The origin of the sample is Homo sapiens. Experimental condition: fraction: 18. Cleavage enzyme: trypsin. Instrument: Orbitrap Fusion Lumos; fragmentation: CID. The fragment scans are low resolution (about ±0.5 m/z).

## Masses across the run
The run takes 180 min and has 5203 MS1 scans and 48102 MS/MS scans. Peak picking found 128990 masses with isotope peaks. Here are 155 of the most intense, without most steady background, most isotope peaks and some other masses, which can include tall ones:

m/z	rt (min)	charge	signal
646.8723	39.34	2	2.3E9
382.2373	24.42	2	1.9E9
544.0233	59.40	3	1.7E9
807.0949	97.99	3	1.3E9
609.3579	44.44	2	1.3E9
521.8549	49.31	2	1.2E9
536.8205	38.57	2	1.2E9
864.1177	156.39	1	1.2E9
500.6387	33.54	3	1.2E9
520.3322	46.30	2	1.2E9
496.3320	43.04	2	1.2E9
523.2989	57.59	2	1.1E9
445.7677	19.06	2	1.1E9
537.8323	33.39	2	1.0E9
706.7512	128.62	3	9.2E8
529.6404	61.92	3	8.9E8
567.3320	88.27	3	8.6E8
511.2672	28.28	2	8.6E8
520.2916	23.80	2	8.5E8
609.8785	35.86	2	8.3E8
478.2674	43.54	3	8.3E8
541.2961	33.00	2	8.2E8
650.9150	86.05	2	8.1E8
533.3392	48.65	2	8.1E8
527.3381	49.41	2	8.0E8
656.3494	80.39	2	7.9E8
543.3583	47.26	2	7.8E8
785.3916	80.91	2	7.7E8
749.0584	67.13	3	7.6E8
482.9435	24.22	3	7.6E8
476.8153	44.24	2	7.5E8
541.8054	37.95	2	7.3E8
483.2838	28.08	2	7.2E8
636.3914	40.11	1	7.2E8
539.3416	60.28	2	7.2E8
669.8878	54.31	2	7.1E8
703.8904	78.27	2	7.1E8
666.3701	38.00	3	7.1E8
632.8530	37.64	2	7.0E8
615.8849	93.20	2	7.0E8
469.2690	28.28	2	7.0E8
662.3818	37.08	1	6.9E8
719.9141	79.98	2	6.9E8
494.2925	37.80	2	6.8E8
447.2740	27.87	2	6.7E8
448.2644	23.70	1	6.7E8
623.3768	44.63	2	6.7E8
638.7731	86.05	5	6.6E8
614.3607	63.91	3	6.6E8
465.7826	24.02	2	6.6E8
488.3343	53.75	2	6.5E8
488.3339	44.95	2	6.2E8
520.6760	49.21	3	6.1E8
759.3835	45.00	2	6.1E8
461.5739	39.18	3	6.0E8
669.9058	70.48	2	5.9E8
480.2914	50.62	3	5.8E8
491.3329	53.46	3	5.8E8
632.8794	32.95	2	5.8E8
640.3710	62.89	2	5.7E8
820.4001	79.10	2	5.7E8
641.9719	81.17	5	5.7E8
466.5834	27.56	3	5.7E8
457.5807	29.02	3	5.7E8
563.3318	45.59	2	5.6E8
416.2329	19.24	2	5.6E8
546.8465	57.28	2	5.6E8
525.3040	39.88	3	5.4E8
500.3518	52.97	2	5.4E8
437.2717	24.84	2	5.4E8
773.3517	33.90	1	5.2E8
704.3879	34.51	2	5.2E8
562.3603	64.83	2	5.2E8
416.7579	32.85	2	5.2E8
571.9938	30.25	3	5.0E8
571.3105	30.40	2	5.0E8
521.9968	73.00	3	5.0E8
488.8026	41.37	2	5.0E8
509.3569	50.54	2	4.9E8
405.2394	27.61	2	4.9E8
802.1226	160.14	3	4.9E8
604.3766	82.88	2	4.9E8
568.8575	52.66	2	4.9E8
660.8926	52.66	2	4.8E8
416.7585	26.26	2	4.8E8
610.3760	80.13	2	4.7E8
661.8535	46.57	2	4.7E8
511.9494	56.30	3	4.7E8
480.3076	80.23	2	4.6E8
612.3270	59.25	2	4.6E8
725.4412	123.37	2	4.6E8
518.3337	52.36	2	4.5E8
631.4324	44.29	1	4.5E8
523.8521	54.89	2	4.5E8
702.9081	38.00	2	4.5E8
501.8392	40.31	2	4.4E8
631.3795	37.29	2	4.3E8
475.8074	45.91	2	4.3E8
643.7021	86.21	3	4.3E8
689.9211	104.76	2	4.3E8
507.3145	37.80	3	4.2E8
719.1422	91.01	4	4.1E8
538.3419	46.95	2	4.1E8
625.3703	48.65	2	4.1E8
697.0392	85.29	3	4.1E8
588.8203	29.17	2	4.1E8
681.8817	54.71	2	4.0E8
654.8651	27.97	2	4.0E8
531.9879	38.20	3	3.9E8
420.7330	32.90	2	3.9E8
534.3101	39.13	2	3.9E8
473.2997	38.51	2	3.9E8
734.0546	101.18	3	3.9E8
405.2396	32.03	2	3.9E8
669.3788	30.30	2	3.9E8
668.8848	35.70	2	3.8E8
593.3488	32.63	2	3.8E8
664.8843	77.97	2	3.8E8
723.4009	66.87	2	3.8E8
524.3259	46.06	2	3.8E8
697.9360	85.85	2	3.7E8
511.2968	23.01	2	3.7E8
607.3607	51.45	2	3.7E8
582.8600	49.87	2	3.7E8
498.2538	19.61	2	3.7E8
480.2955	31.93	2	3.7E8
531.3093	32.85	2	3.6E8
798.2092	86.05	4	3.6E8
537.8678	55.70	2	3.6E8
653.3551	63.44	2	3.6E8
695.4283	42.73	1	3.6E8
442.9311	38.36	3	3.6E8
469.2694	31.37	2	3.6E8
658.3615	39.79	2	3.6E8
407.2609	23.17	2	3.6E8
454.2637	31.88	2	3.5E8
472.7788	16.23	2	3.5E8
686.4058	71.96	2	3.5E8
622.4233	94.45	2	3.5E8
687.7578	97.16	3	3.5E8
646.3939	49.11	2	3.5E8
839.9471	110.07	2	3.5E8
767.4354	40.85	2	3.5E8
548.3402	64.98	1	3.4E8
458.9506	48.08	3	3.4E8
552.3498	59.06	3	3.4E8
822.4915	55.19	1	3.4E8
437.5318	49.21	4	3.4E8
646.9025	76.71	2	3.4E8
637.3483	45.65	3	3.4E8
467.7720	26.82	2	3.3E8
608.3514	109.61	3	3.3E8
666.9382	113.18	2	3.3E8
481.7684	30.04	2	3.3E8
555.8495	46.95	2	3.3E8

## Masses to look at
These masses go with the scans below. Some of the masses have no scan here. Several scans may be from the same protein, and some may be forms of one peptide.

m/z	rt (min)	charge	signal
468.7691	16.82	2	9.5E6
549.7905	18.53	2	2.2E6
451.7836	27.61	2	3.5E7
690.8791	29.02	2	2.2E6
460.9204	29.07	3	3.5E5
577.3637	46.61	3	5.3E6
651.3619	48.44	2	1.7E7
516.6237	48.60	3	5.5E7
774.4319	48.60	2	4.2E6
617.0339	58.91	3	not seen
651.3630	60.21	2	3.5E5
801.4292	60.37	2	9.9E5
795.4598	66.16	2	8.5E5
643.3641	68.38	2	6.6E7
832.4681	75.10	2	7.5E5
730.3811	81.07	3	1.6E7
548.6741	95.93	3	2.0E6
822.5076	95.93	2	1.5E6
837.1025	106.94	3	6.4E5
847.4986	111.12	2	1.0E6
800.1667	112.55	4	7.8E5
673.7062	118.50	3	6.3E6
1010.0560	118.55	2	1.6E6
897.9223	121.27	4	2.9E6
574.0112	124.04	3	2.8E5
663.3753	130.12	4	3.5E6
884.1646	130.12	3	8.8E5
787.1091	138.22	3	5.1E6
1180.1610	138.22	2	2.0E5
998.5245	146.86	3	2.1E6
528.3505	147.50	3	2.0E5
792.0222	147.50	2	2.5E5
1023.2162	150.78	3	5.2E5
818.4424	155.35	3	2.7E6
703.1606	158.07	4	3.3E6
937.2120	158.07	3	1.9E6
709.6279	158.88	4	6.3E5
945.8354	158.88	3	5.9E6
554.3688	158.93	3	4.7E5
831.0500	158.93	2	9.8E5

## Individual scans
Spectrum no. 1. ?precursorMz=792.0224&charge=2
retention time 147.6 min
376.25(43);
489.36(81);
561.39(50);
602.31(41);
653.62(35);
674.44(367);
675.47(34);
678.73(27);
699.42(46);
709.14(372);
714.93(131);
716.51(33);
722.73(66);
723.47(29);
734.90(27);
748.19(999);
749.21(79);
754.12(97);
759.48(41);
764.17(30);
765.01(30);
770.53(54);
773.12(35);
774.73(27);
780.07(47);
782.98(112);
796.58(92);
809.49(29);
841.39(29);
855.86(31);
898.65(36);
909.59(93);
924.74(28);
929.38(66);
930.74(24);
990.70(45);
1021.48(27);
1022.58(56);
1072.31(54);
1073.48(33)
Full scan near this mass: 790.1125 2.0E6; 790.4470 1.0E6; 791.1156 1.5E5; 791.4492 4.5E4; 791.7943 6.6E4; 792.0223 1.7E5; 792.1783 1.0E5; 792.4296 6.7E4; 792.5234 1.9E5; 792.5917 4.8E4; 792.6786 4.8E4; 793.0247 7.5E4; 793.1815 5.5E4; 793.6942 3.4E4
Plausible peptides: {"[TMT6plex]-SMLILPPLLK[TMT6plex]": "very high, 99%"}
Protein: Lysine-specific histone demethylase 2 (KDM1B, Q8NB78)
Peak identities: 376.25 y1; 489.36 y2; 561.39 b3; 602.31 y3; 674.44 b4; 675.47 b4+i; 699.42 y4; 759.48 a5; 782.98 precursor-H2O^2; 796.58 y5; 909.59 y6; 1022.58 y7

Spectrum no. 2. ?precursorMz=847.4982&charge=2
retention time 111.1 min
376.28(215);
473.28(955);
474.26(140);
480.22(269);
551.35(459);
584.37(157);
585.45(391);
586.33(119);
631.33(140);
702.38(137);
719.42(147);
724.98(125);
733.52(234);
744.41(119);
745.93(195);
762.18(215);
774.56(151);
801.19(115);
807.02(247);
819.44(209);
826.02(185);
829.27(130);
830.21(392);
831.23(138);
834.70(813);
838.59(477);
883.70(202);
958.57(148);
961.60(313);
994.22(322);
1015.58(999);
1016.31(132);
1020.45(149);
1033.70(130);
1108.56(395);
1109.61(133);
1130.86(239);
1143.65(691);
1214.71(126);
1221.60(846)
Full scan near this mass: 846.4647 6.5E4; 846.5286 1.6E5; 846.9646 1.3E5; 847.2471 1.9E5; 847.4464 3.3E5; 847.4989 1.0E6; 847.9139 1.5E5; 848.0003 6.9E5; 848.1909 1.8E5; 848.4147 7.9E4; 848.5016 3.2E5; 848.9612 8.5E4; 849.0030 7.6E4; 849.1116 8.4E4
Plausible peptides: {"[TMT6plex]-SYAPAEIFLPK[TMT6plex]": "very high, 99%"}
Protein: Single-strand DNA endonuclease ASTE1 (ASTE1, Q2TB18)
Peak identities: 376.28 y1; 473.28 y2; 474.26 y2+i; 480.22 b2; 551.35 b3; 631.33 b4-NH3; 719.42 b5; 733.52 y4; 838.59 precursor-H2O^2; 958.57 y6-NH3; 961.60 b7; 1108.56 b8; 1109.61 b8+i; 1143.65 y8; 1214.71 y9; 1221.60 b9

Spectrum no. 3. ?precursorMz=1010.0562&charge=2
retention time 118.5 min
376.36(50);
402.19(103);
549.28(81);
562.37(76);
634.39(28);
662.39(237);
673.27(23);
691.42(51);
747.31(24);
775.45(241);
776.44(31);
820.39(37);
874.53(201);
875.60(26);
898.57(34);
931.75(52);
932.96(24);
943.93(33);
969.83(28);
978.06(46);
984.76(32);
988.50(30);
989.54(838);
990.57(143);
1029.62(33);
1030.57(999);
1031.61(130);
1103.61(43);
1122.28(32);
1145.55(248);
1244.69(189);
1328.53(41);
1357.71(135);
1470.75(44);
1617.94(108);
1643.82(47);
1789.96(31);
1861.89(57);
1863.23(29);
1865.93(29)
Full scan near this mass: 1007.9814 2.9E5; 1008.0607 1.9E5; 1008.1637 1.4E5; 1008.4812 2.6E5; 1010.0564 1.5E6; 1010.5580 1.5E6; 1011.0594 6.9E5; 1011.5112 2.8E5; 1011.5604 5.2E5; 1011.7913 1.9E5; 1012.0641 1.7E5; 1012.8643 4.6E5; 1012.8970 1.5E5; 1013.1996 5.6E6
Plausible peptides: {"[TMT6plex]-GDFLIVDPIEEGEK[TMT6plex]": "very high, 99%"}
Protein: Probable RNA-binding protein EIF1AD (EIF1AD, Q8N9N8)
Peak identities: 376.36 y1; 402.19 b2; 549.28 b3; 562.37 y3; 634.39 a4; 662.39 b4; 673.27 y4-H2O; 691.42 y4; 747.31 a5; 775.45 b5; 776.44 b5+i; 820.39 y5; 874.53 b6; 875.60 b6+i; 989.54 b7; 990.57 b7+i; 1030.57 y7; 1031.61 y7+i; 1145.55 y8; 1244.69 y9; 1357.71 y10; 1470.75 y11; 1617.94 y12; 1643.82 b13

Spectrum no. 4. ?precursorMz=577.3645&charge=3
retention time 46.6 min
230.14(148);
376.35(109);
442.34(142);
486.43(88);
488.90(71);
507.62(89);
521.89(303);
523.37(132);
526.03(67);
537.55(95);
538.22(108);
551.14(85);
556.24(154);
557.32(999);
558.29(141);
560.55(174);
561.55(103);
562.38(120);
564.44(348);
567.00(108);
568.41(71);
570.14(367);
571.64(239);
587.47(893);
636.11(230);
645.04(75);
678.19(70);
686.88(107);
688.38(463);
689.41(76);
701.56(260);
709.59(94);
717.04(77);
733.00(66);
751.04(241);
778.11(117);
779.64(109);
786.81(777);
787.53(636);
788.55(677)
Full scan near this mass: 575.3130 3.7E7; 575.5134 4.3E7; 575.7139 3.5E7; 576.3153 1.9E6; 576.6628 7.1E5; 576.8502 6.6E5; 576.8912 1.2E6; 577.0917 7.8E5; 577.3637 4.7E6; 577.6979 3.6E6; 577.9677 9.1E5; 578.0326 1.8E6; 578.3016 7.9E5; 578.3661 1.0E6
Plausible peptides: {"[TMT6plex]-VLDQK[TMT6plex]PSQK[TMT6plex]": "very high, 99%"}
Protein: Microtubule-associated protein 9 (MAP9, Q49MG5)
Peak identities: 376.35 y1; 442.34 b2; 521.89 b5^2; 523.37 y5^2; 557.32 b3; 558.29 b3+i; 570.14 b6^2; 571.64 precursor-H2O^3; 587.47 y6^2; 645.04 y7^2; 678.19 b8^2; 688.38 y4; 689.41 y4+i; 701.56 y8^2

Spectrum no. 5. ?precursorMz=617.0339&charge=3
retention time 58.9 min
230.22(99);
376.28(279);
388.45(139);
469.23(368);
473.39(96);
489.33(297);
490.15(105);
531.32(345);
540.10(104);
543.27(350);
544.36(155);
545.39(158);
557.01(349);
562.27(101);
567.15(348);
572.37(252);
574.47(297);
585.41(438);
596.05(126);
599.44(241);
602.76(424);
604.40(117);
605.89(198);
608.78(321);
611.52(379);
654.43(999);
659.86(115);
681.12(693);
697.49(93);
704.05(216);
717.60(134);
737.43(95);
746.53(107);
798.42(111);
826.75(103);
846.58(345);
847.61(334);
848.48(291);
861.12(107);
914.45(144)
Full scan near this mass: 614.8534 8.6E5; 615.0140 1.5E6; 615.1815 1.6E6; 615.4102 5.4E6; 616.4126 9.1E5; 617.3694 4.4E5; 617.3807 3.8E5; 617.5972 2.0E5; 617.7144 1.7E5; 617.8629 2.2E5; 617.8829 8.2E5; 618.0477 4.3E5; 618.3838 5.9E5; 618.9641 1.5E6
Plausible peptides: {"[TMT6plex]-K[TMT6plex]EESEALDIK[TMT6plex]": "very high, 99%"}
Protein: Tensin-4 (TNS4, Q8IZW8)
Peak identities: 376.28 y1; 489.33 y2; 490.15 y2+i; 531.32 b5^2; 567.15 b6^2 or y8^2; 604.40 y3; 681.12 b8^2; 717.60 y4; 737.43 b9^2; 914.45 b4-H2O

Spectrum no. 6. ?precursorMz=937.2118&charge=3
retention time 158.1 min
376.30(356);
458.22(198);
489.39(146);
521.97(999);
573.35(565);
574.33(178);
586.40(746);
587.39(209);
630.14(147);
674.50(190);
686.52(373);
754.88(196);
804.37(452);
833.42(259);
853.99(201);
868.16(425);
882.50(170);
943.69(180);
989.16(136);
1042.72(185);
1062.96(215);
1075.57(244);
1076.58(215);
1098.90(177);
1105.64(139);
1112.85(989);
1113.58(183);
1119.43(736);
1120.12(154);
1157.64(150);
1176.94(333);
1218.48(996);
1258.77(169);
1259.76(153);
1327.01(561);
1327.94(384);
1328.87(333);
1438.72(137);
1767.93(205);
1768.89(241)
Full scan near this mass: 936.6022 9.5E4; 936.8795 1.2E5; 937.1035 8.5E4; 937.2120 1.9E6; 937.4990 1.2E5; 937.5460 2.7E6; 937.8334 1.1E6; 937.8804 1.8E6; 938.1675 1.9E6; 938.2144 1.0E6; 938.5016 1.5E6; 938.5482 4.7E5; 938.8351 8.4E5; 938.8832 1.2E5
Plausible peptides: {"[TMT6plex]-LDDLFLESFEITDVK[TMT6plex]PLK[TMT6plex]": "very high, 99%"}
Protein: RNA-binding protein PNO1 (PNO1, Q9NRX1)
Peak identities: 376.30 y1; 458.22 b2; 489.39 y2; 521.97 y5^2; 573.35 b3; 574.33 b3+i; 586.40 y3; 587.39 y3+i; 630.14 y7^2; 686.52 b4 or y8^2; 833.42 b5; 868.16 y11^2; 943.69 y4; 989.16 y13^2; 1042.72 y5; 1062.96 y14^2; 1075.57 b7; 1112.85 b15^2; 1119.43 y15^2; 1157.64 y6; 1176.94 y16^2; 1258.77 y7; 1259.76 y7+i; 1438.72 b10; 1767.93 b13; 1768.89 b13+i

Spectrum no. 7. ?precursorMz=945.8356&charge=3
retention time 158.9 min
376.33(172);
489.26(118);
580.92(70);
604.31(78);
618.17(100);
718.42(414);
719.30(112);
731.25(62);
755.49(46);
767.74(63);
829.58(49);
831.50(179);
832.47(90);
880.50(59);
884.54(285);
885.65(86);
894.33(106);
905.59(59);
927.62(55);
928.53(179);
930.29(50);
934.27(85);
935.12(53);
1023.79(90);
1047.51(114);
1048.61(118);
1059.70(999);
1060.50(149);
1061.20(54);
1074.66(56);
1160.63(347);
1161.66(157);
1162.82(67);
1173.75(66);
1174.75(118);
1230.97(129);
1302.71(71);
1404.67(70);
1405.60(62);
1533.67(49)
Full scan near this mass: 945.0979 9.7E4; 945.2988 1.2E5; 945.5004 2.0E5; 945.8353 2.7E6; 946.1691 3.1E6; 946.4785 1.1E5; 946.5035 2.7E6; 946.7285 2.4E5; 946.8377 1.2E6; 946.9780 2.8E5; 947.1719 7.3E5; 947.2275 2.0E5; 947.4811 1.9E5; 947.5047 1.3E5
Plausible peptides: {"[TMT6plex]-ALDLLEYIDEEEDININDLK[TMT6plex]": "very high, 99%"}
Protein: Nuclear pore complex protein Nup133 (NUP133, Q8WUM0)
Peak identities: 376.33 y1; 489.26 y2; 580.92 b8^2; 604.31 y3; 718.42 y4; 719.30 y4+i; 755.49 b5; 829.58 y12-H2O^2; 831.50 y5; 832.47 y5+i; 880.50 b13-H2O^2; 884.54 b6; 885.65 b6+i; 927.62 y6-H2O; 928.53 y6-NH3; 1047.51 b7; 1059.70 b16^2; 1160.63 b8; 1161.66 b8+i; 1173.75 y8; 1230.97 b19^2; 1302.71 y9; 1404.67 b10; 1405.60 b10+i; 1533.67 b11

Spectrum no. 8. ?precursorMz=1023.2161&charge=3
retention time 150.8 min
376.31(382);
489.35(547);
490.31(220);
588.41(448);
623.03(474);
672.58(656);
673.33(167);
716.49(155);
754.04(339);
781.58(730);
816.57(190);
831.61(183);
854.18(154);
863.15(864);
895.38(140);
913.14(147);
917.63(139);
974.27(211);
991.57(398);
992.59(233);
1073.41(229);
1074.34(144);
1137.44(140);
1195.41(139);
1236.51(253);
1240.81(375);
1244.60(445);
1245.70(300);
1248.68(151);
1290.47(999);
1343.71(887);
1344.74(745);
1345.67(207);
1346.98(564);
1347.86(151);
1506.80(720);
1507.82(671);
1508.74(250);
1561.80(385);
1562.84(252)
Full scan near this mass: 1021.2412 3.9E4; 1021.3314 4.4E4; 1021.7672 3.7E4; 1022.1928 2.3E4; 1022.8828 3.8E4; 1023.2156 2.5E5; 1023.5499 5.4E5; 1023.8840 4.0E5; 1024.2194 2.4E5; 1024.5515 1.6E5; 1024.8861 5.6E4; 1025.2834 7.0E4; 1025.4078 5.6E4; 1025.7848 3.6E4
Plausible peptides: {"[TMT6plex]-IFLIDC[Carbamidomethyl]PGVVYPSEDSETDIVLK[TMT6plex]": "very high, 99%"}
Protein: Nucleolar GTP-binding protein 2 (GNL2, Q13823)
Peak identities: 376.31 y1; 489.35 y2; 588.41 y3; 623.03 b9^2; 672.58 b10^2; 716.49 b4; 754.04 b11^2; 781.58 y12^2; 816.57 y5; 831.61 b5; 863.15 y13^2; 917.63 y6; 991.57 b6; 992.59 b6+i; 1240.81 b20^2; 1244.60 b9; 1245.70 b9+i; 1248.68 y9; 1290.47 b21^2; 1343.71 b10; 1344.74 b10+i; 1346.98 b22^2; 1506.80 b11; 1507.82 b11+i; 1561.80 y12; 1562.84 y12+i

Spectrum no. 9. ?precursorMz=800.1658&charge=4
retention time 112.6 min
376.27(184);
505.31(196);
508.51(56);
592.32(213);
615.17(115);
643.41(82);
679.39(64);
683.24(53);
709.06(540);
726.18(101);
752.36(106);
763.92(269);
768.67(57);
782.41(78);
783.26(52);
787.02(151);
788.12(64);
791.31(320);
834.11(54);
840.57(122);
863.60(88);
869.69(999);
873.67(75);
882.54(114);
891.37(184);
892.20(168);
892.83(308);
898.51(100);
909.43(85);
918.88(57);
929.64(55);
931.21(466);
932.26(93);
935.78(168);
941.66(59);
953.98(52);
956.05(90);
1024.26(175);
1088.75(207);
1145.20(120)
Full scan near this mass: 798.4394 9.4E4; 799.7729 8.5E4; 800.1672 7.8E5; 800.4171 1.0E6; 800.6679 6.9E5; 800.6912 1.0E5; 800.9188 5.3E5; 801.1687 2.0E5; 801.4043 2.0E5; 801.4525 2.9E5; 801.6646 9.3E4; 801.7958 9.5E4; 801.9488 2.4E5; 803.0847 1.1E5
Plausible peptides: {"[TMT6plex]-SSFYSLTSSNISK[TMT6plex]WELDDSSEK[TMT6plex]": "high, 90%"}
Protein: Nuclear pore complex protein Nup133 (NUP133, Q8WUM0)
Peak identities: 376.27 y1; 505.31 y2; 592.32 y3; 679.39 y4; 709.06 b11^2; 752.36 b12^2; 882.54 y11-H2O^2; 891.37 y11^2 or y6-H2O; 909.43 y6; 931.21 b13^2; 1024.26 b14^2; 1088.75 b15^2; 1145.20 b16^2

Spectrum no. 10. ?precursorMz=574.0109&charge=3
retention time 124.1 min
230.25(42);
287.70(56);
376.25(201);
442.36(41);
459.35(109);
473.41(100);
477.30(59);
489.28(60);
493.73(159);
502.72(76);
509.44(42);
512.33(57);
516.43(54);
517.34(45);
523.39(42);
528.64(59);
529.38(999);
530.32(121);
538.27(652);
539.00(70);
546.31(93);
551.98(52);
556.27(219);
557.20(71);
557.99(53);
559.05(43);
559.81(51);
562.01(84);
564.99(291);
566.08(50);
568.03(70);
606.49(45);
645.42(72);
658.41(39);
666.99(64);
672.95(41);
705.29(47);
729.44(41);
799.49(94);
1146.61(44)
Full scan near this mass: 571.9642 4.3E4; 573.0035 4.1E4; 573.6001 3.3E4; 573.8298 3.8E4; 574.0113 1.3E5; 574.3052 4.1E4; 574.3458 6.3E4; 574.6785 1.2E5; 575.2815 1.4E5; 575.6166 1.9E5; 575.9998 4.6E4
Plausible peptides: {"[TMT6plex]-WAFVLASAAPTK[TMT6plex]": "high, 90%"}
Protein: Tectonin beta-propeller repeat-containing protein 2 (TECPR2, O15040)
Peak identities: 287.70 y3^2; 376.25 y1; 477.30 y2; 493.73 b7-H2O^2; 502.72 b7^2; 529.38 b8-H2O^2; 538.27 b8^2; 556.27 y3-H2O; 557.20 y3-H2O+i; 564.99 b9-H2O^2; 606.49 a3; 645.42 y4; 672.95 b11^2; 1146.61 b9

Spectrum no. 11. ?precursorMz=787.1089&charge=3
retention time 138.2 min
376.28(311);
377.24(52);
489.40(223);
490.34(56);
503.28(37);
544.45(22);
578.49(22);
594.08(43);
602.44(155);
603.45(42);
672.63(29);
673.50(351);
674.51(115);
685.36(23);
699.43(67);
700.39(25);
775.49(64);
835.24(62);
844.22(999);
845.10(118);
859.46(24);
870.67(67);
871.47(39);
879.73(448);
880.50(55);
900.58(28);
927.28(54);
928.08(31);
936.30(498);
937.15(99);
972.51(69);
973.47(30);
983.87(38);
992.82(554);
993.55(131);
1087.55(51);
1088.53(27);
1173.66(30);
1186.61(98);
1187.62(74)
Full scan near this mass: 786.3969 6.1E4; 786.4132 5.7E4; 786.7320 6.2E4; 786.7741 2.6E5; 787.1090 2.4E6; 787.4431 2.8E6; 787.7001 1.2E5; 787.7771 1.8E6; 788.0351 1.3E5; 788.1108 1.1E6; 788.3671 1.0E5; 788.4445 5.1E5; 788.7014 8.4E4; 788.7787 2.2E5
Plausible peptides: {"[TMT6plex]-C[Carbamidomethyl]LPVC[Carbamidomethyl]IDVGTDNIALLK[TMT6plex]": "very high, 99%"}
Protein: NAD-dependent malic enzyme, mitochondrial (ME2, P23368)
Peak identities: 376.28 y1; 377.24 y1+i; 489.40 y2; 490.34 y2+i; 503.28 b2; 578.49 y9-H2O^2; 602.44 y3; 603.45 y3+i; 673.50 y4; 674.51 y4+i; 685.36 y11-H2O^2; 699.43 b4; 700.39 b4+i; 844.22 b13^2; 859.46 b5; 879.73 b14^2; 900.58 y6; 936.30 b15^2; 972.51 b6; 973.47 b6+i; 992.82 b16^2; 1087.55 b7; 1088.53 b7+i; 1173.66 y9; 1186.61 b8; 1187.62 b8+i

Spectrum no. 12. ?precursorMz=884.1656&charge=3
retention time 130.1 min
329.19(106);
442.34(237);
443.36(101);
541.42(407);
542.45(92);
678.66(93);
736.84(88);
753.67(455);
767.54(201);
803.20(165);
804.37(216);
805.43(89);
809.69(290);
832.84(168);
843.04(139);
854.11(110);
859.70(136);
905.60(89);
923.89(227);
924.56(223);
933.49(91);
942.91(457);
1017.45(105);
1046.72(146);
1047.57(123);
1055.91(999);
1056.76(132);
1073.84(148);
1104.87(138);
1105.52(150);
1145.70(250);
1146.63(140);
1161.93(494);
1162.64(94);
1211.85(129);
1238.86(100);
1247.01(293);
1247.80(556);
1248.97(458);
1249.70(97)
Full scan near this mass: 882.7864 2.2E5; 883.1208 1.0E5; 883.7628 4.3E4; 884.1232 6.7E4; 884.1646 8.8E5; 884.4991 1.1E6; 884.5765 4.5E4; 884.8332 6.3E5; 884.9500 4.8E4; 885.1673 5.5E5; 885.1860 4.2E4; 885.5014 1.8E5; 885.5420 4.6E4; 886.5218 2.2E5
Plausible peptides: {"[TMT6plex]-VLVPEHEK[TMT6plex]DVLEWIAC[Carbamidomethyl]VR": "very high, 99%"}
Protein: Prolyl endopeptidase (PREP, P48147)
Peak identities: 329.19 b1; 442.34 b2; 541.42 b3; 542.45 b3+i; 678.66 b13^3; 753.67 b9^2; 767.54 b5; 803.20 b10^2; 804.37 y6; 805.43 y6+i; 809.69 y11^2; 859.70 b11^2; 933.49 y7; 942.91 y13^2; 1017.45 b13^2; 1046.72 y8 or y15-H2O^2; 1055.91 y15^2; 1073.84 b14^2; 1105.52 y16^2; 1145.70 y9; 1146.63 y9+i; 1161.93 y17^2; 1238.86 b17^2

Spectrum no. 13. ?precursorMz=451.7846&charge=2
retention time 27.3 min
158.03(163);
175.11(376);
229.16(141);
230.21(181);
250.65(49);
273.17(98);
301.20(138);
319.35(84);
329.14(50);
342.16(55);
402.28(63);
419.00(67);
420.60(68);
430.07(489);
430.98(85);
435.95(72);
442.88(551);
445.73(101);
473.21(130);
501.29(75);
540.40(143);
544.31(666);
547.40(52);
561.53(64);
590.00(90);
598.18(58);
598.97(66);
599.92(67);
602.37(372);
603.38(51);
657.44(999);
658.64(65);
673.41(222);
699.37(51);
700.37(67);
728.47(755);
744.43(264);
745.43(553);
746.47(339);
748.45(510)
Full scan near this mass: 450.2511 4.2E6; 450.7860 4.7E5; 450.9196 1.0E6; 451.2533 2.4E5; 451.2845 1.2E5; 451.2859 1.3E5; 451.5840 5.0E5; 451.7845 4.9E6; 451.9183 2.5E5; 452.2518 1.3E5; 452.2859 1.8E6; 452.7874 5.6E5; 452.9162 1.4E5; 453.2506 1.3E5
Plausible peptides: {"[TMT6plex]-ATAALAR": "very high, 99%"}
Protein: Uncharacterized protein C19orf47 (C19orf47, Q8N9M1)
Peak identities: 158.03 y1-NH3; 175.11 y1; 229.16 y2-NH3; 273.17 a1; 301.20 b1; 342.16 y3-NH3; 402.28 b2; 442.88 precursor-H2O^2; 473.21 b3; 501.29 y5; 544.31 b4; 602.37 y6; 603.38 y6+i; 657.44 b5; 700.37 a6; 728.47 b6

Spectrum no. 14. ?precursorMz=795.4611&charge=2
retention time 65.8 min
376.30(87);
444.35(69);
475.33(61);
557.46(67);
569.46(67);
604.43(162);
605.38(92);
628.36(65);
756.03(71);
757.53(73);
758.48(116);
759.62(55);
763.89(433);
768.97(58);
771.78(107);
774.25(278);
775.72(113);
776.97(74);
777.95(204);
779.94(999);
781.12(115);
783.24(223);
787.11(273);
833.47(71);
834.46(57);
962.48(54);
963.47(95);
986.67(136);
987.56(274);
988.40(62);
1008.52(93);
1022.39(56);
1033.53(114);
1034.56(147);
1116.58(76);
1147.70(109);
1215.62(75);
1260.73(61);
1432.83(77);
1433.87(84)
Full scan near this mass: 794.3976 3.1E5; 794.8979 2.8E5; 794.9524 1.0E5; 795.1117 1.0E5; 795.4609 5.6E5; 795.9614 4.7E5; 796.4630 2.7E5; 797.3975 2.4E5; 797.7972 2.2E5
Plausible peptides: {"[TMT6plex]-TILAENDEVK[TMT6plex]": "very high, 99%"}
Protein: Protein Jade-1 (JADE1, Q6IE81)
Peak identities: 376.30 y1; 444.35 b2; 475.33 y2; 557.46 b3; 604.43 y3; 628.36 b4; 757.53 b5; 833.47 y5; 962.48 y6; 986.67 b7; 1033.53 y7

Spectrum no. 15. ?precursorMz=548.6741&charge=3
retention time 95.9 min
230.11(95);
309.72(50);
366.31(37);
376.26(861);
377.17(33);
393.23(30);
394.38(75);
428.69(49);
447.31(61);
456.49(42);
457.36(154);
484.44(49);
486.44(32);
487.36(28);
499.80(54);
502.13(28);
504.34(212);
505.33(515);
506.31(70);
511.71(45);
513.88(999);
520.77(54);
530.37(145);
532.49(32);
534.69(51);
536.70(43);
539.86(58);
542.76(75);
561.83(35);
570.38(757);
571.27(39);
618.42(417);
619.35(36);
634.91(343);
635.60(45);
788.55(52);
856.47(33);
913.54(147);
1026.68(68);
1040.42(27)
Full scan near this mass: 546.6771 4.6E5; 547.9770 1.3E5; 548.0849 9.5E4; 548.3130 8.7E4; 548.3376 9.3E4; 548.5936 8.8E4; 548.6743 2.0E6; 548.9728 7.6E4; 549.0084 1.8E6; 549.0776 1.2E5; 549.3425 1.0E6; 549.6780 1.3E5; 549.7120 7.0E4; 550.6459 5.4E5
Plausible peptides: {"[TMT6plex]-AINSLGAGIIEK[TMT6plex]": "high, 90%"}
Protein: Lysine-specific histone demethylase 2 (KDM1B, Q8NB78)
Peak identities: 309.72 y3^2; 366.31 y4^2; 376.26 y1; 377.17 y1+i; 393.23 b6^2; 428.69 b7^2; 457.36 b8^2; 505.33 y2; 513.88 b9^2; 570.38 b10^2; 618.42 y3; 619.35 y3+i; 634.91 b11^2; 788.55 y5; 856.47 b7; 913.54 b8; 1026.68 b9

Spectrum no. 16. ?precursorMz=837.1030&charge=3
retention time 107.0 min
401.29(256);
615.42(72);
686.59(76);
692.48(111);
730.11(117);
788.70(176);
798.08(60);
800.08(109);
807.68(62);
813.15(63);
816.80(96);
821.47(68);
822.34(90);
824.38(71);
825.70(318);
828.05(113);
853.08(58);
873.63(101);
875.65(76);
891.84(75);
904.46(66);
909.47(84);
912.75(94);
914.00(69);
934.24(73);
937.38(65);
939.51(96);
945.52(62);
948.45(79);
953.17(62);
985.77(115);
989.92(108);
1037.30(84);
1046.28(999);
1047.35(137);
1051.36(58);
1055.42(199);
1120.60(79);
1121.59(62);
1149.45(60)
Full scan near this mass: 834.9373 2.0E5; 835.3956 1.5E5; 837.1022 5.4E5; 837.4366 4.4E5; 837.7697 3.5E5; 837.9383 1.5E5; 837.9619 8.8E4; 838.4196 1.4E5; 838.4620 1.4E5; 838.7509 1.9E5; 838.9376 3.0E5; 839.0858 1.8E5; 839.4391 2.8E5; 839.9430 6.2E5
Plausible peptides: {"[TMT6plex]-FLTTPGC[Carbamidomethyl]NPQLTYTATLPER": "high, 90%"}
Protein: Ubiquitin carboxyl-terminal hydrolase 54 (USP54, Q70EL1)
Peak identities: 401.29 y3; 615.42 y5; 692.48 b4; 730.11 b11^2; 909.47 y16^2; 912.75 b14^2; 1046.28 b17-H2O^2; 1055.42 b17^2; 1120.60 b8; 1121.59 b8+i

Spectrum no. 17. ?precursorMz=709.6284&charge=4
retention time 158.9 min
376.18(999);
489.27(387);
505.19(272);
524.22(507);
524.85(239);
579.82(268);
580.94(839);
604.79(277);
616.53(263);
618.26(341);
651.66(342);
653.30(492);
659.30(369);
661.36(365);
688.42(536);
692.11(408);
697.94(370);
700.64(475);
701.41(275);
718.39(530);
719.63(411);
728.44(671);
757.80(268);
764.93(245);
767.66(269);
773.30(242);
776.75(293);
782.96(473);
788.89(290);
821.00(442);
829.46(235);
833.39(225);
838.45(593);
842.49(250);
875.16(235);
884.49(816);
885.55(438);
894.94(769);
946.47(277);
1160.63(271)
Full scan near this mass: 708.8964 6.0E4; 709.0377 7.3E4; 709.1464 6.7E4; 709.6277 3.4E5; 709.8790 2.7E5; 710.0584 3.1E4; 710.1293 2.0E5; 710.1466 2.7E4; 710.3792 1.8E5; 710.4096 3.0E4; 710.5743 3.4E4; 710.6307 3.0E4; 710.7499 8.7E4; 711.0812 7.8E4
Same neutral mass as scan 7, at another charge and at about the same time. The peaks in common include that scan's b6, b8, y1, y2 and y4.
Plausible peptides: {"[TMT6plex]-ALDLLEYIDEEEDININDLK[TMT6plex]": "high, 90%"}
Protein: Nuclear pore complex protein Nup133 (NUP133, Q8WUM0)
Peak identities: 376.18 y1; 489.27 y2; 718.39 y4; 767.66 b11^2; 829.46 y12-H2O^2; 838.45 y12^2; 884.49 b6; 885.55 b6+i; 894.94 y13^2; 946.47 b14^2; 1160.63 b8

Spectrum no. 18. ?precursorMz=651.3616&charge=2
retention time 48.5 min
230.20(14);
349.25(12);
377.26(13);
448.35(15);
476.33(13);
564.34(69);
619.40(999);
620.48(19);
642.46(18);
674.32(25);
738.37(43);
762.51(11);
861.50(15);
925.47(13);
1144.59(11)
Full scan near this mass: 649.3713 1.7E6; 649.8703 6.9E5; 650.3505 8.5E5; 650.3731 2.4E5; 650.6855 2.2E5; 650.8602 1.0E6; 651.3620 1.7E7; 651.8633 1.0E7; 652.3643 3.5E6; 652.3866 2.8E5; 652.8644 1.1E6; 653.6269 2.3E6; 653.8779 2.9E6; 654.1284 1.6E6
Plausible peptides: {"[TMT6plex]-FVM[Oxidation]DTSK[TMT6plex]": "high, 90%"}
Protein: Tensin-4 (TNS4, Q8IZW8)
Peak identities: 349.25 a1; 377.26 b1; 448.35 a2; 476.33 b2; 564.34 y3; 738.37 b4

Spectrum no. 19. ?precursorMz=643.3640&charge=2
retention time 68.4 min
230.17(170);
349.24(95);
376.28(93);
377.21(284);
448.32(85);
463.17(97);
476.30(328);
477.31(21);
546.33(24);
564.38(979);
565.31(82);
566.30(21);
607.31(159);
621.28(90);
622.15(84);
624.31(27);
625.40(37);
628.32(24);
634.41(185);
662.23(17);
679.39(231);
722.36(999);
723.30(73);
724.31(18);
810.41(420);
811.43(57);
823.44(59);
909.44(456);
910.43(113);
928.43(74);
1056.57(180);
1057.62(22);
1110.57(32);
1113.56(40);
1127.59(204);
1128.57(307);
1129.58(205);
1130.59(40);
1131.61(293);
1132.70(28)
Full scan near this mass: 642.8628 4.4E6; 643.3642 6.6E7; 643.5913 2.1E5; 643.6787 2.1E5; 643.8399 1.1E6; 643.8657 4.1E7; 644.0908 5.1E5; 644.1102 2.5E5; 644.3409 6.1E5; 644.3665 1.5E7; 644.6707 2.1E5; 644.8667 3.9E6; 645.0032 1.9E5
Against scan 18, the neutral mass is about 16.00 Da lighter. The peaks in common include that scan's b1, b2 and y3. Shifted by that mass: that scan's b4 to 722.36.
Plausible peptides: {"[TMT6plex]-FVMDTSK[TMT6plex]": "very high, 99%"}
Protein: Tensin-4 (TNS4, Q8IZW8)
Peak identities: 349.24 a1; 376.28 y1; 377.21 b1; 448.32 a2; 463.17 y2; 476.30 b2; 477.31 b2+i; 546.33 y3-H2O; 564.38 y3; 565.31 y3+i; 607.31 b3; 634.41 precursor-H2O^2; 679.39 y4; 722.36 b4; 723.30 b4+i; 810.41 y5; 811.43 y5+i; 823.44 b5; 909.44 y6

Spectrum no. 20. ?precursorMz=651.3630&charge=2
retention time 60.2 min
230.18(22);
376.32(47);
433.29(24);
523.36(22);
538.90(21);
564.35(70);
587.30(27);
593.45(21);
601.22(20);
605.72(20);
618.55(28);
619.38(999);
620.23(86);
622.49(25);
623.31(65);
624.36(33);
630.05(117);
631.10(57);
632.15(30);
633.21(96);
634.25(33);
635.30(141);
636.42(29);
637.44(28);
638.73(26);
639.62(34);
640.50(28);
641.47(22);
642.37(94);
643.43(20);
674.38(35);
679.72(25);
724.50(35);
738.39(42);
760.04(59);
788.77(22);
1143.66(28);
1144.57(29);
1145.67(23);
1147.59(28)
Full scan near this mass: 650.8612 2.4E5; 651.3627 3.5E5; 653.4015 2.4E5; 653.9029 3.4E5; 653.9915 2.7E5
Compared with scan 19, this peptide measures about 16.00 Da heavier. Recurring here: that scan's y1 and y3. Shifted by that mass: scan 19's b3 to 623.31, b4 to 738.39.
Plausible peptides: {"[TMT6plex]-FVM[Oxidation]DTSK[TMT6plex]": "high, 90%"}
Protein: Tensin-4 (TNS4, Q8IZW8)
Peak identities: 376.32 y1; 564.35 y3; 623.31 b3; 624.36 b3+i; 642.37 precursor-H2O^2; 738.39 b4

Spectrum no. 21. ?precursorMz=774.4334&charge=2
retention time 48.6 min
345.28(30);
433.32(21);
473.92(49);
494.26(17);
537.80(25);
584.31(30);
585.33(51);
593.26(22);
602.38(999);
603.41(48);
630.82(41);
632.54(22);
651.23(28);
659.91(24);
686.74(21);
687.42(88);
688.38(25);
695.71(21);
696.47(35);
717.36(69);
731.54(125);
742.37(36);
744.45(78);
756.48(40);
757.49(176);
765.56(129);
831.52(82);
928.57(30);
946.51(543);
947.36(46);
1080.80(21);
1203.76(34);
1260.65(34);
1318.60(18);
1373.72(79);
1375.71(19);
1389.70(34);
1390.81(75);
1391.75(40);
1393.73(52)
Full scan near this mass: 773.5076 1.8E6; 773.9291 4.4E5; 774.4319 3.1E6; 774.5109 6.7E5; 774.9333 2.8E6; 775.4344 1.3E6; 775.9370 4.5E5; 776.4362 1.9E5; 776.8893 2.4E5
Plausible peptides: {"[TMT6plex]-DK[TMT6plex]EDQWIR": "very high, 99%"}
Protein: Acireductone dioxygenase (ADI1, Q9BV57)
Peak identities: 345.28 b1; 537.80 b5^2; 584.31 y4-H2O; 585.33 y4-NH3; 602.38 y4; 603.41 y4+i; 630.82 b6^2; 687.42 b7^2; 717.36 y5; 765.56 precursor-H2O^2; 831.52 b3; 928.57 b4-H2O; 946.51 b4; 947.36 b4+i; 1203.76 y7; 1260.65 b6; 1373.72 b7

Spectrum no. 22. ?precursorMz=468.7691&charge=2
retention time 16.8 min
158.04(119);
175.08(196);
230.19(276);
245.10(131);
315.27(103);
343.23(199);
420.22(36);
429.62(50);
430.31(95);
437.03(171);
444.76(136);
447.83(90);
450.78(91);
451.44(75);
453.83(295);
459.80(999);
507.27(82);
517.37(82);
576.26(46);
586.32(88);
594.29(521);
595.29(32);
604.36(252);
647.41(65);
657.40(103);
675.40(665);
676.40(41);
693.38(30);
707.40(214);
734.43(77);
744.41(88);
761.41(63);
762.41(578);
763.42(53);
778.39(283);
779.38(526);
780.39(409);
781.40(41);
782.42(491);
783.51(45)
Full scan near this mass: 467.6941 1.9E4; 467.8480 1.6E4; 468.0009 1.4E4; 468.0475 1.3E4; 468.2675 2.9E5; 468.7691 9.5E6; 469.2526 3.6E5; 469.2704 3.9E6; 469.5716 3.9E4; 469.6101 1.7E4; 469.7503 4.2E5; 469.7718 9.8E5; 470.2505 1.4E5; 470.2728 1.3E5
Plausible peptides: {"[TMT6plex]-LSSSASR": "very high, 99%"}
Protein: YTH domain-containing protein 1 (YTHDC1, Q96MU7)
Peak identities: 158.04 y1-NH3; 175.08 y1; 245.10 y2-NH3 or y5-H2O^2; 315.27 a1; 343.23 b1; 420.22 y4; 430.31 b2; 459.80 precursor-H2O^2; 507.27 y5; 517.37 b3; 576.26 y6-H2O; 586.32 b4-H2O; 594.29 y6; 595.29 y6+i; 604.36 b4; 647.41 a5; 657.40 b5-H2O; 675.40 b5; 676.40 b5+i; 734.43 a6; 744.41 b6-H2O; 762.41 b6; 763.42 b6+i

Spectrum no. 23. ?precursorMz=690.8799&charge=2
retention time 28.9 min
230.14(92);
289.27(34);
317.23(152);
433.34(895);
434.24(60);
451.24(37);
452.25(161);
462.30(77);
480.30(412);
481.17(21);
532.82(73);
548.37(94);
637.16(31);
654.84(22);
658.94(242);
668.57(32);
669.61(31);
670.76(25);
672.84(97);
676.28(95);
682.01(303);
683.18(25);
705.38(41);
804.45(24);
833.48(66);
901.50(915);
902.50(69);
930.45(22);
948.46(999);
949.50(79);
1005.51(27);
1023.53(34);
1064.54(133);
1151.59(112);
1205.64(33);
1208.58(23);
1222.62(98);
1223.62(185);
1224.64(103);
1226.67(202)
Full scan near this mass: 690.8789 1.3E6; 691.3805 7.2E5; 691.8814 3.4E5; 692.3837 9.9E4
Plausible peptides: {"[TMT6plex]-SYPQQDGK[TMT6plex]": "very high, 99%"}
Protein: Prolyl endopeptidase (PREP, P48147)
Peak identities: 289.27 a1; 317.23 b1; 433.34 y2; 434.24 y2+i; 451.24 y6^2; 452.25 a2; 462.30 b2-H2O; 480.30 b2; 481.17 b2+i; 532.82 y7^2; 548.37 y3; 676.28 y4; 682.01 precursor-H2O^2; 705.38 b4; 804.45 y5; 833.48 b5; 901.50 y6; 902.50 y6+i; 930.45 b6-H2O; 948.46 b6; 949.50 b6+i; 1005.51 b7; 1064.54 y7

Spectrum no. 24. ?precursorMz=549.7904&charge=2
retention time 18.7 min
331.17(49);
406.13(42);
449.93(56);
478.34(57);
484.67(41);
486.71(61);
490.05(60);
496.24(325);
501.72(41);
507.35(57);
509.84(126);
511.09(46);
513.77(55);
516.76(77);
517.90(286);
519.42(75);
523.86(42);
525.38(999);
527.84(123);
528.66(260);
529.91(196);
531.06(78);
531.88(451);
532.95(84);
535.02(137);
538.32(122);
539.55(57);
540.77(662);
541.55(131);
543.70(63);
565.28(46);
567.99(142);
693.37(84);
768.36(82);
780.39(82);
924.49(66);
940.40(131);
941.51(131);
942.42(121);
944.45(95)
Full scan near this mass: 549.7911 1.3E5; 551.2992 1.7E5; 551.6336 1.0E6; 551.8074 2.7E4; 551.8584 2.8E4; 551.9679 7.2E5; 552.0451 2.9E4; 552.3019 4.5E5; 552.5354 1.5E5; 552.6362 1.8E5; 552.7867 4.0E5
Plausible peptides: {"[TMT6plex]-TFSQSGSR": "very high, 99%"}
Protein: Zinc finger protein 410 (ZNF410, Q86VK4)
Peak identities: 331.17 b1; 406.13 y4; 478.34 b2; 540.77 precursor-H2O^2; 565.28 b3; 693.37 b4; 768.36 y7; 780.39 b5; 924.49 b7

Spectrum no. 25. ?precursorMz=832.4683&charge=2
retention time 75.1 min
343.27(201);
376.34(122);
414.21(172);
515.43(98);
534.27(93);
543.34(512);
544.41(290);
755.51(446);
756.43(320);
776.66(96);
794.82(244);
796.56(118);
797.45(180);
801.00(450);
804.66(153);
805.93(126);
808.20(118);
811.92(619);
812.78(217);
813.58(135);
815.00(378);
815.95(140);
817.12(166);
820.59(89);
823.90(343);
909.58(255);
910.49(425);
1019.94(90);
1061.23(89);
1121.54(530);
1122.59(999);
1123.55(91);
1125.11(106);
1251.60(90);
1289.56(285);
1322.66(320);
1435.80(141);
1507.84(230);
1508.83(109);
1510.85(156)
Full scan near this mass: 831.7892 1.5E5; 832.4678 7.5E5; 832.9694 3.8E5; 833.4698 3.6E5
Plausible peptides: {"[TMT6plex]-LAEPDIYQEK[TMT6plex]": "very high, 99%"}
Protein: Ubiquitin carboxyl-terminal hydrolase 54 (USP54, Q70EL1)
Peak identities: 343.27 b1; 376.34 y1; 414.21 b2; 515.43 a3; 543.34 b3; 755.51 b5; 796.56 y4; 823.90 precursor-H2O^2; 909.58 y5; 1121.54 y7

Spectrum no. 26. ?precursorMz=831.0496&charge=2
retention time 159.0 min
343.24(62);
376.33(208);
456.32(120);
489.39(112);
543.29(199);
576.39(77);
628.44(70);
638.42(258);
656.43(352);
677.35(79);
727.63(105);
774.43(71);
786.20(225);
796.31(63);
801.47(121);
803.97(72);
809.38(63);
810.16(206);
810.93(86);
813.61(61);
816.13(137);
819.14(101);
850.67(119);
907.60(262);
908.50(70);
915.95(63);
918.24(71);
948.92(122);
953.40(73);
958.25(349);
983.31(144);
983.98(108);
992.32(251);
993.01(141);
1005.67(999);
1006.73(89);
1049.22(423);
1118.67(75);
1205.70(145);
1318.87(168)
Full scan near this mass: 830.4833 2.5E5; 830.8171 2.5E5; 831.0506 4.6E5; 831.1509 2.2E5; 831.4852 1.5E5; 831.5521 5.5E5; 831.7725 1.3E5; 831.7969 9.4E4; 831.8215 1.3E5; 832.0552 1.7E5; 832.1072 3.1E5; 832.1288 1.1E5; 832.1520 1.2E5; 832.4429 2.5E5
Plausible peptides: {"[TMT6plex]-LLSLPPLPVITLR": "very high, 99%"}
Protein: BLOC-2 complex member HPS5 (HPS5, Q9UPZ3)
Peak identities: 343.24 b1; 456.32 b2; 543.29 b3; 628.44 a4; 638.42 b4-H2O; 656.43 b4; 850.67 b6; 1005.67 y9; 1006.73 y9+i; 1118.67 y10; 1205.70 y11; 1318.87 y12

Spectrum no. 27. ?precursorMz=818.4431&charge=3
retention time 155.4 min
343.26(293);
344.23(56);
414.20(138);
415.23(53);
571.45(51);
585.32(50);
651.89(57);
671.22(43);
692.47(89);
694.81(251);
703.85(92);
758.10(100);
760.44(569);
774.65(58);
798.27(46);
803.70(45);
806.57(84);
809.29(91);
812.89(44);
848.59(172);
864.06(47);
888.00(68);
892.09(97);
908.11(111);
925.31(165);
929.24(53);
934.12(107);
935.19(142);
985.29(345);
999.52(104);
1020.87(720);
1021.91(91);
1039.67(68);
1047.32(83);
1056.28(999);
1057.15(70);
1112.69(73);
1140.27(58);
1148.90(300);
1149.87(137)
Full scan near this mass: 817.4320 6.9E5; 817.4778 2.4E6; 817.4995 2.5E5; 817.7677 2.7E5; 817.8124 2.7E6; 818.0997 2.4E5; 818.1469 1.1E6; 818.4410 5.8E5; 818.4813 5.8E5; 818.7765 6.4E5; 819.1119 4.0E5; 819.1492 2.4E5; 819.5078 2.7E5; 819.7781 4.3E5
Plausible peptides: {"[TMT6plex]-VGQAVLDTLEGALQASDAAAPAR": "high, 90%"}
Protein: Tubulin polyglutamylase complex subunit 1 (TPGS1, Q6ZTW0)
Peak identities: 343.26 y3; 414.20 y4; 571.45 y12^2; 585.32 b4; 671.22 y7; 692.47 b12^2; 758.10 y8; 848.59 b15^2; 892.09 b16^2; 935.19 y19^2; 985.29 b18^2; 1020.87 b19^2; 1047.32 b20-H2O^2; 1056.28 b20^2; 1140.27 b22^2

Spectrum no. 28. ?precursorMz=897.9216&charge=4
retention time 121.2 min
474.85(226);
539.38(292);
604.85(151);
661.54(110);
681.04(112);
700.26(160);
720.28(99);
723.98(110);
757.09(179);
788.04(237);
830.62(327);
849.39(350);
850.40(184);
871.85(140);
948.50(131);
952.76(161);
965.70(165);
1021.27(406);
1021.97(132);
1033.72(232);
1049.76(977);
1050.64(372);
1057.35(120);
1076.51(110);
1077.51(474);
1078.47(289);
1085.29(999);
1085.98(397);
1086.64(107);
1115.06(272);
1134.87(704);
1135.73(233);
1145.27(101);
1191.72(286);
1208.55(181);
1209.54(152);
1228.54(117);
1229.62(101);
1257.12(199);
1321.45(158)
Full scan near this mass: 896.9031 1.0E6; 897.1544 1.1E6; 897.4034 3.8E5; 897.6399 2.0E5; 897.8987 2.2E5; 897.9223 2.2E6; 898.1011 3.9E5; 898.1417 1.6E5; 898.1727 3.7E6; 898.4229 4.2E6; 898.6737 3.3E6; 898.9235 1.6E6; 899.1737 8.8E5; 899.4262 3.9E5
Plausible peptides: {"[TMT6plex]-DIW[Trp->Kynurenin]NSTEQNPLETSRSGC[Carbamidomethyl]DEVSSTSEIGTR": "very low, 35%"}
Protein: Zinc finger protein 106 (ZNF106, Q9H2Y7), if the peptide is right
Peak identities: 849.39 b5; 1085.98 y20^2; 1134.87 y21^2; 1191.72 y22^2; 1321.45 b9

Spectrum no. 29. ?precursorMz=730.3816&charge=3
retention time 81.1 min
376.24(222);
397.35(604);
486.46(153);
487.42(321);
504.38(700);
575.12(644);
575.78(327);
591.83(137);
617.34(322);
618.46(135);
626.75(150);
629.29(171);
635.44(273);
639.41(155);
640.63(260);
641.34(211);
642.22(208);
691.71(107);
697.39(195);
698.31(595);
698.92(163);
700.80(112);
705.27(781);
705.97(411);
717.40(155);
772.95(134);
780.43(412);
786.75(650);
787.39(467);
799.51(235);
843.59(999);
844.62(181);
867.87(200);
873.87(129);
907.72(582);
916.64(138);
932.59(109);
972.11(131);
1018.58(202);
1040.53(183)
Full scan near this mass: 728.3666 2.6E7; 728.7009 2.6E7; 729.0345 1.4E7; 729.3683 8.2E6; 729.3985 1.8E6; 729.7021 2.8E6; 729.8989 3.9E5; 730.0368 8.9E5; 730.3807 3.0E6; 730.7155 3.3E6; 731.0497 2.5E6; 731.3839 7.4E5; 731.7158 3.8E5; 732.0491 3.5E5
Plausible peptides: {"[TMT6plex]-ERYDNLEMEYLQK[TMT6plex]": "very high, 99%"}
Protein: Nuclear pore complex protein Nup133 (NUP133, Q8WUM0)
Peak identities: 376.24 y1; 397.35 b4^2; 487.42 a2; 504.38 y2; 575.12 b7^2; 617.34 y3; 618.46 y3+i; 640.63 b8^2; 698.92 y9^2; 705.27 b9^2; 780.43 y4; 786.75 b10^2; 843.59 b11^2; 907.72 b12^2; 1040.53 y6

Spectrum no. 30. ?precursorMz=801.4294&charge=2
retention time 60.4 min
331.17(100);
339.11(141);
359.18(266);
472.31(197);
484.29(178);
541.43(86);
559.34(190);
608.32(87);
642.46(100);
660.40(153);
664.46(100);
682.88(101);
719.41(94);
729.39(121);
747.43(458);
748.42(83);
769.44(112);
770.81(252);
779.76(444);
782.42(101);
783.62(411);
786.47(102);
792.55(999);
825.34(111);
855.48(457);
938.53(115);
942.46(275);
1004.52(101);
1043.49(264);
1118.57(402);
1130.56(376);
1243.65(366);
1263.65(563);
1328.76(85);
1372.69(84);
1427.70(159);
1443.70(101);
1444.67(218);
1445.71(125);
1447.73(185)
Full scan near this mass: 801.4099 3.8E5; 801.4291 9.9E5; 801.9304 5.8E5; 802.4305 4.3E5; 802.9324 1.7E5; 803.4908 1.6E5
Plausible peptides: {"[TMT6plex]-ELSTSPC[Carbamidomethyl]NPIVR": "very high, 99%"}
Protein: Zinc finger protein 106 (ZNF106, Q9H2Y7)
Peak identities: 331.17 a1; 359.18 b1; 472.31 b2; 484.29 y4; 541.43 b3-H2O; 559.34 b3; 642.46 b4-H2O; 660.40 b4; 719.41 a5; 729.39 b5-H2O; 747.43 b5; 748.42 b5+i; 792.55 precursor-H2O^2; 855.48 y7; 942.46 y8; 1004.52 b7; 1043.49 y9; 1118.57 b8; 1130.56 y10; 1243.65 y11; 1328.76 b10; 1427.70 b11

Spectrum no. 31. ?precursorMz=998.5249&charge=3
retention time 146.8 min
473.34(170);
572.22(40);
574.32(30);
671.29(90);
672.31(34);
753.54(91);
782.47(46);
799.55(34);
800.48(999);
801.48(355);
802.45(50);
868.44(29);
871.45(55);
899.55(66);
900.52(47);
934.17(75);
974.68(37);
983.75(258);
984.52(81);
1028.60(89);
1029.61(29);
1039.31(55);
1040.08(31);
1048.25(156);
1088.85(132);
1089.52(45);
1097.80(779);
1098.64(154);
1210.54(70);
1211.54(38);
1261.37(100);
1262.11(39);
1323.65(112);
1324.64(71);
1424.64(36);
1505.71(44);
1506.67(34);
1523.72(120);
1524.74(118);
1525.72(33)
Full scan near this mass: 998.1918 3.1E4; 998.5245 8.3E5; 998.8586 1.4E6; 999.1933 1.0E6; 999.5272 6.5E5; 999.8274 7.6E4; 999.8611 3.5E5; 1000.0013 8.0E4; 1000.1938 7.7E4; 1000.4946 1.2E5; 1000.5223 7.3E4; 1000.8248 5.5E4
Plausible peptides: {"[TMT6plex]-DSSSMMQTLLTVTQNVEVPETPK[TMT6plex]": "very high, 99%"}
Protein: Melanoma-associated antigen D2 (MAGED2, Q9UNF1)
Peak identities: 473.34 y2; 574.32 y3; 753.54 b12-H2O^2; 782.47 y5-H2O; 800.48 y5; 801.48 y5+i; 868.44 b6; 899.55 y6; 900.52 y6+i; 934.17 b15^2; 974.68 b16-H2O^2; 983.75 b16^2; 1028.60 y7; 1029.61 y7+i; 1048.25 b17^2; 1088.85 b18-H2O^2; 1097.80 b18^2; 1210.54 b9; 1211.54 b9+i; 1261.37 b21^2; 1323.65 b10; 1324.64 b10+i; 1424.64 b11; 1505.71 b12-H2O; 1506.67 b12-H2O+i; 1523.72 b12; 1524.74 b12+i

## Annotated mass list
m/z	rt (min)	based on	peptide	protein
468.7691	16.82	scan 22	[TMT6plex]-LSSSASR	YTHDC1
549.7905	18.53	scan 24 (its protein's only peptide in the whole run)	[TMT6plex]-TFSQSGSR	ZNF410 (rests on one peptide)
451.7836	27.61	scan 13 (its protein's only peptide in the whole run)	[TMT6plex]-ATAALAR	C19orf47 (rests on one peptide)
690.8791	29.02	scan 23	[TMT6plex]-SYPQQDGK[TMT6plex]	PREP
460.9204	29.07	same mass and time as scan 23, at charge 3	[TMT6plex]-SYPQQDGK[TMT6plex]	PREP
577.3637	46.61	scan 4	[TMT6plex]-VLDQK[TMT6plex]PSQK[TMT6plex]	MAP9
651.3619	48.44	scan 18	[TMT6plex]-FVM[Oxidation]DTSK[TMT6plex]	TNS4
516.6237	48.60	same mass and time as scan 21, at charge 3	[TMT6plex]-DK[TMT6plex]EDQWIR	ADI1
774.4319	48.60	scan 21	[TMT6plex]-DK[TMT6plex]EDQWIR	ADI1
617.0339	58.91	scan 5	[TMT6plex]-K[TMT6plex]EESEALDIK[TMT6plex]	TNS4
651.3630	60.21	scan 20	[TMT6plex]-FVM[Oxidation]DTSK[TMT6plex]	TNS4
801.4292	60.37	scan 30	[TMT6plex]-ELSTSPC[Carbamidomethyl]NPIVR	ZNF106
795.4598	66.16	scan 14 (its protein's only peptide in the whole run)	[TMT6plex]-TILAENDEVK[TMT6plex]	JADE1 (rests on one peptide)
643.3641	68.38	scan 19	[TMT6plex]-FVMDTSK[TMT6plex]	TNS4
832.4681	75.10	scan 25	[TMT6plex]-LAEPDIYQEK[TMT6plex]	USP54
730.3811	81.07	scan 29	[TMT6plex]-ERYDNLEMEYLQK[TMT6plex]	NUP133
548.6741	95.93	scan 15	[TMT6plex]-AINSLGAGIIEK[TMT6plex]	KDM1B
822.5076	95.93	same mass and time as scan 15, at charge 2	[TMT6plex]-AINSLGAGIIEK[TMT6plex]	KDM1B
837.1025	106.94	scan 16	[TMT6plex]-FLTTPGC[Carbamidomethyl]NPQLTYTATLPER	USP54
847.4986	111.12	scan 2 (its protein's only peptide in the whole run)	[TMT6plex]-SYAPAEIFLPK[TMT6plex]	ASTE1 (rests on one peptide)
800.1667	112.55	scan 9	[TMT6plex]-SSFYSLTSSNISK[TMT6plex]WELDDSSEK[TMT6plex]	NUP133
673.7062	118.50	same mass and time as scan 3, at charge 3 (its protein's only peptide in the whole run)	[TMT6plex]-GDFLIVDPIEEGEK[TMT6plex]	EIF1AD (rests on one peptide)
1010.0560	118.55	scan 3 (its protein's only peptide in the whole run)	[TMT6plex]-GDFLIVDPIEEGEK[TMT6plex]	EIF1AD (rests on one peptide)
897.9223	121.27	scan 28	[TMT6plex]-DIW[Trp->Kynurenin]NSTEQNPLETSRSGC[Carbamidomethyl]DEVSSTSEIGTR (only a guess)	ZNF106, if the peptide is right
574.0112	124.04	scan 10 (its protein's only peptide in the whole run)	[TMT6plex]-WAFVLASAAPTK[TMT6plex]	TECPR2 (rests on one peptide)
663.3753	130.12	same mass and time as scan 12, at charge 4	[TMT6plex]-VLVPEHEK[TMT6plex]DVLEWIAC[Carbamidomethyl]VR	PREP
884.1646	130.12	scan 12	[TMT6plex]-VLVPEHEK[TMT6plex]DVLEWIAC[Carbamidomethyl]VR	PREP
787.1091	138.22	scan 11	[TMT6plex]-C[Carbamidomethyl]LPVC[Carbamidomethyl]IDVGTDNIALLK[TMT6plex]	ME2
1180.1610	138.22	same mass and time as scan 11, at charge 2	[TMT6plex]-C[Carbamidomethyl]LPVC[Carbamidomethyl]IDVGTDNIALLK[TMT6plex]	ME2
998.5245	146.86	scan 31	[TMT6plex]-DSSSMMQTLLTVTQNVEVPETPK[TMT6plex]	MAGED2
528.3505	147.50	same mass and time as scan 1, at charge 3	[TMT6plex]-SMLILPPLLK[TMT6plex]	KDM1B
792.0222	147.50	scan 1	[TMT6plex]-SMLILPPLLK[TMT6plex]	KDM1B
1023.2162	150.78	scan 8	[TMT6plex]-IFLIDC[Carbamidomethyl]PGVVYPSEDSETDIVLK[TMT6plex]	GNL2
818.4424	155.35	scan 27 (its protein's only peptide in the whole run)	[TMT6plex]-VGQAVLDTLEGALQASDAAAPAR	TPGS1 (rests on one peptide)
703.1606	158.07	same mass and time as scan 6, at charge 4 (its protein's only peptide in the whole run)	[TMT6plex]-LDDLFLESFEITDVK[TMT6plex]PLK[TMT6plex]	PNO1 (rests on one peptide)
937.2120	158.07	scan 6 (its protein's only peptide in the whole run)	[TMT6plex]-LDDLFLESFEITDVK[TMT6plex]PLK[TMT6plex]	PNO1 (rests on one peptide)
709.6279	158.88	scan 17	[TMT6plex]-ALDLLEYIDEEEDININDLK[TMT6plex]	NUP133
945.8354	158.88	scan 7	[TMT6plex]-ALDLLEYIDEEEDININDLK[TMT6plex]	NUP133
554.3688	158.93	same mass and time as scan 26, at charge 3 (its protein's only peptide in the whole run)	[TMT6plex]-LLSLPPLPVITLR	HPS5 (rests on one peptide)
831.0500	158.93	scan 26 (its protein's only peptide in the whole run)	[TMT6plex]-LLSLPPLPVITLR	HPS5 (rests on one peptide)

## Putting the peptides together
- Scans 1 and 15: 2 peptides of Lysine-specific histone demethylase 2 (KDM1B, Q8NB78). These scans cover residues 203-212 and 650-661 of its 822 residues.
- Scans 5, 18, 19 and 20: 2 peptides of Tensin-4 (TNS4, Q8IZW8). These scans cover residues 140-149 and 441-447 of its 715 residues.
- Scans 7, 9, 17 and 29: 3 peptides of Nuclear pore complex protein Nup133 (NUP133, Q8WUM0). These scans cover residues 284-305, 830-842 and 1051-1070 of its 1156 residues.
- Scans 12 and 23: 2 peptides of Prolyl endopeptidase (PREP, P48147). These scans cover residues 189-196 and 328-345 of its 710 residues.
- Scans 16 and 25: 2 peptides of Ubiquitin carboxyl-terminal hydrolase 54 (USP54, Q70EL1). These scans cover residues 1227-1236 and 1556-1575 of its 1684 residues.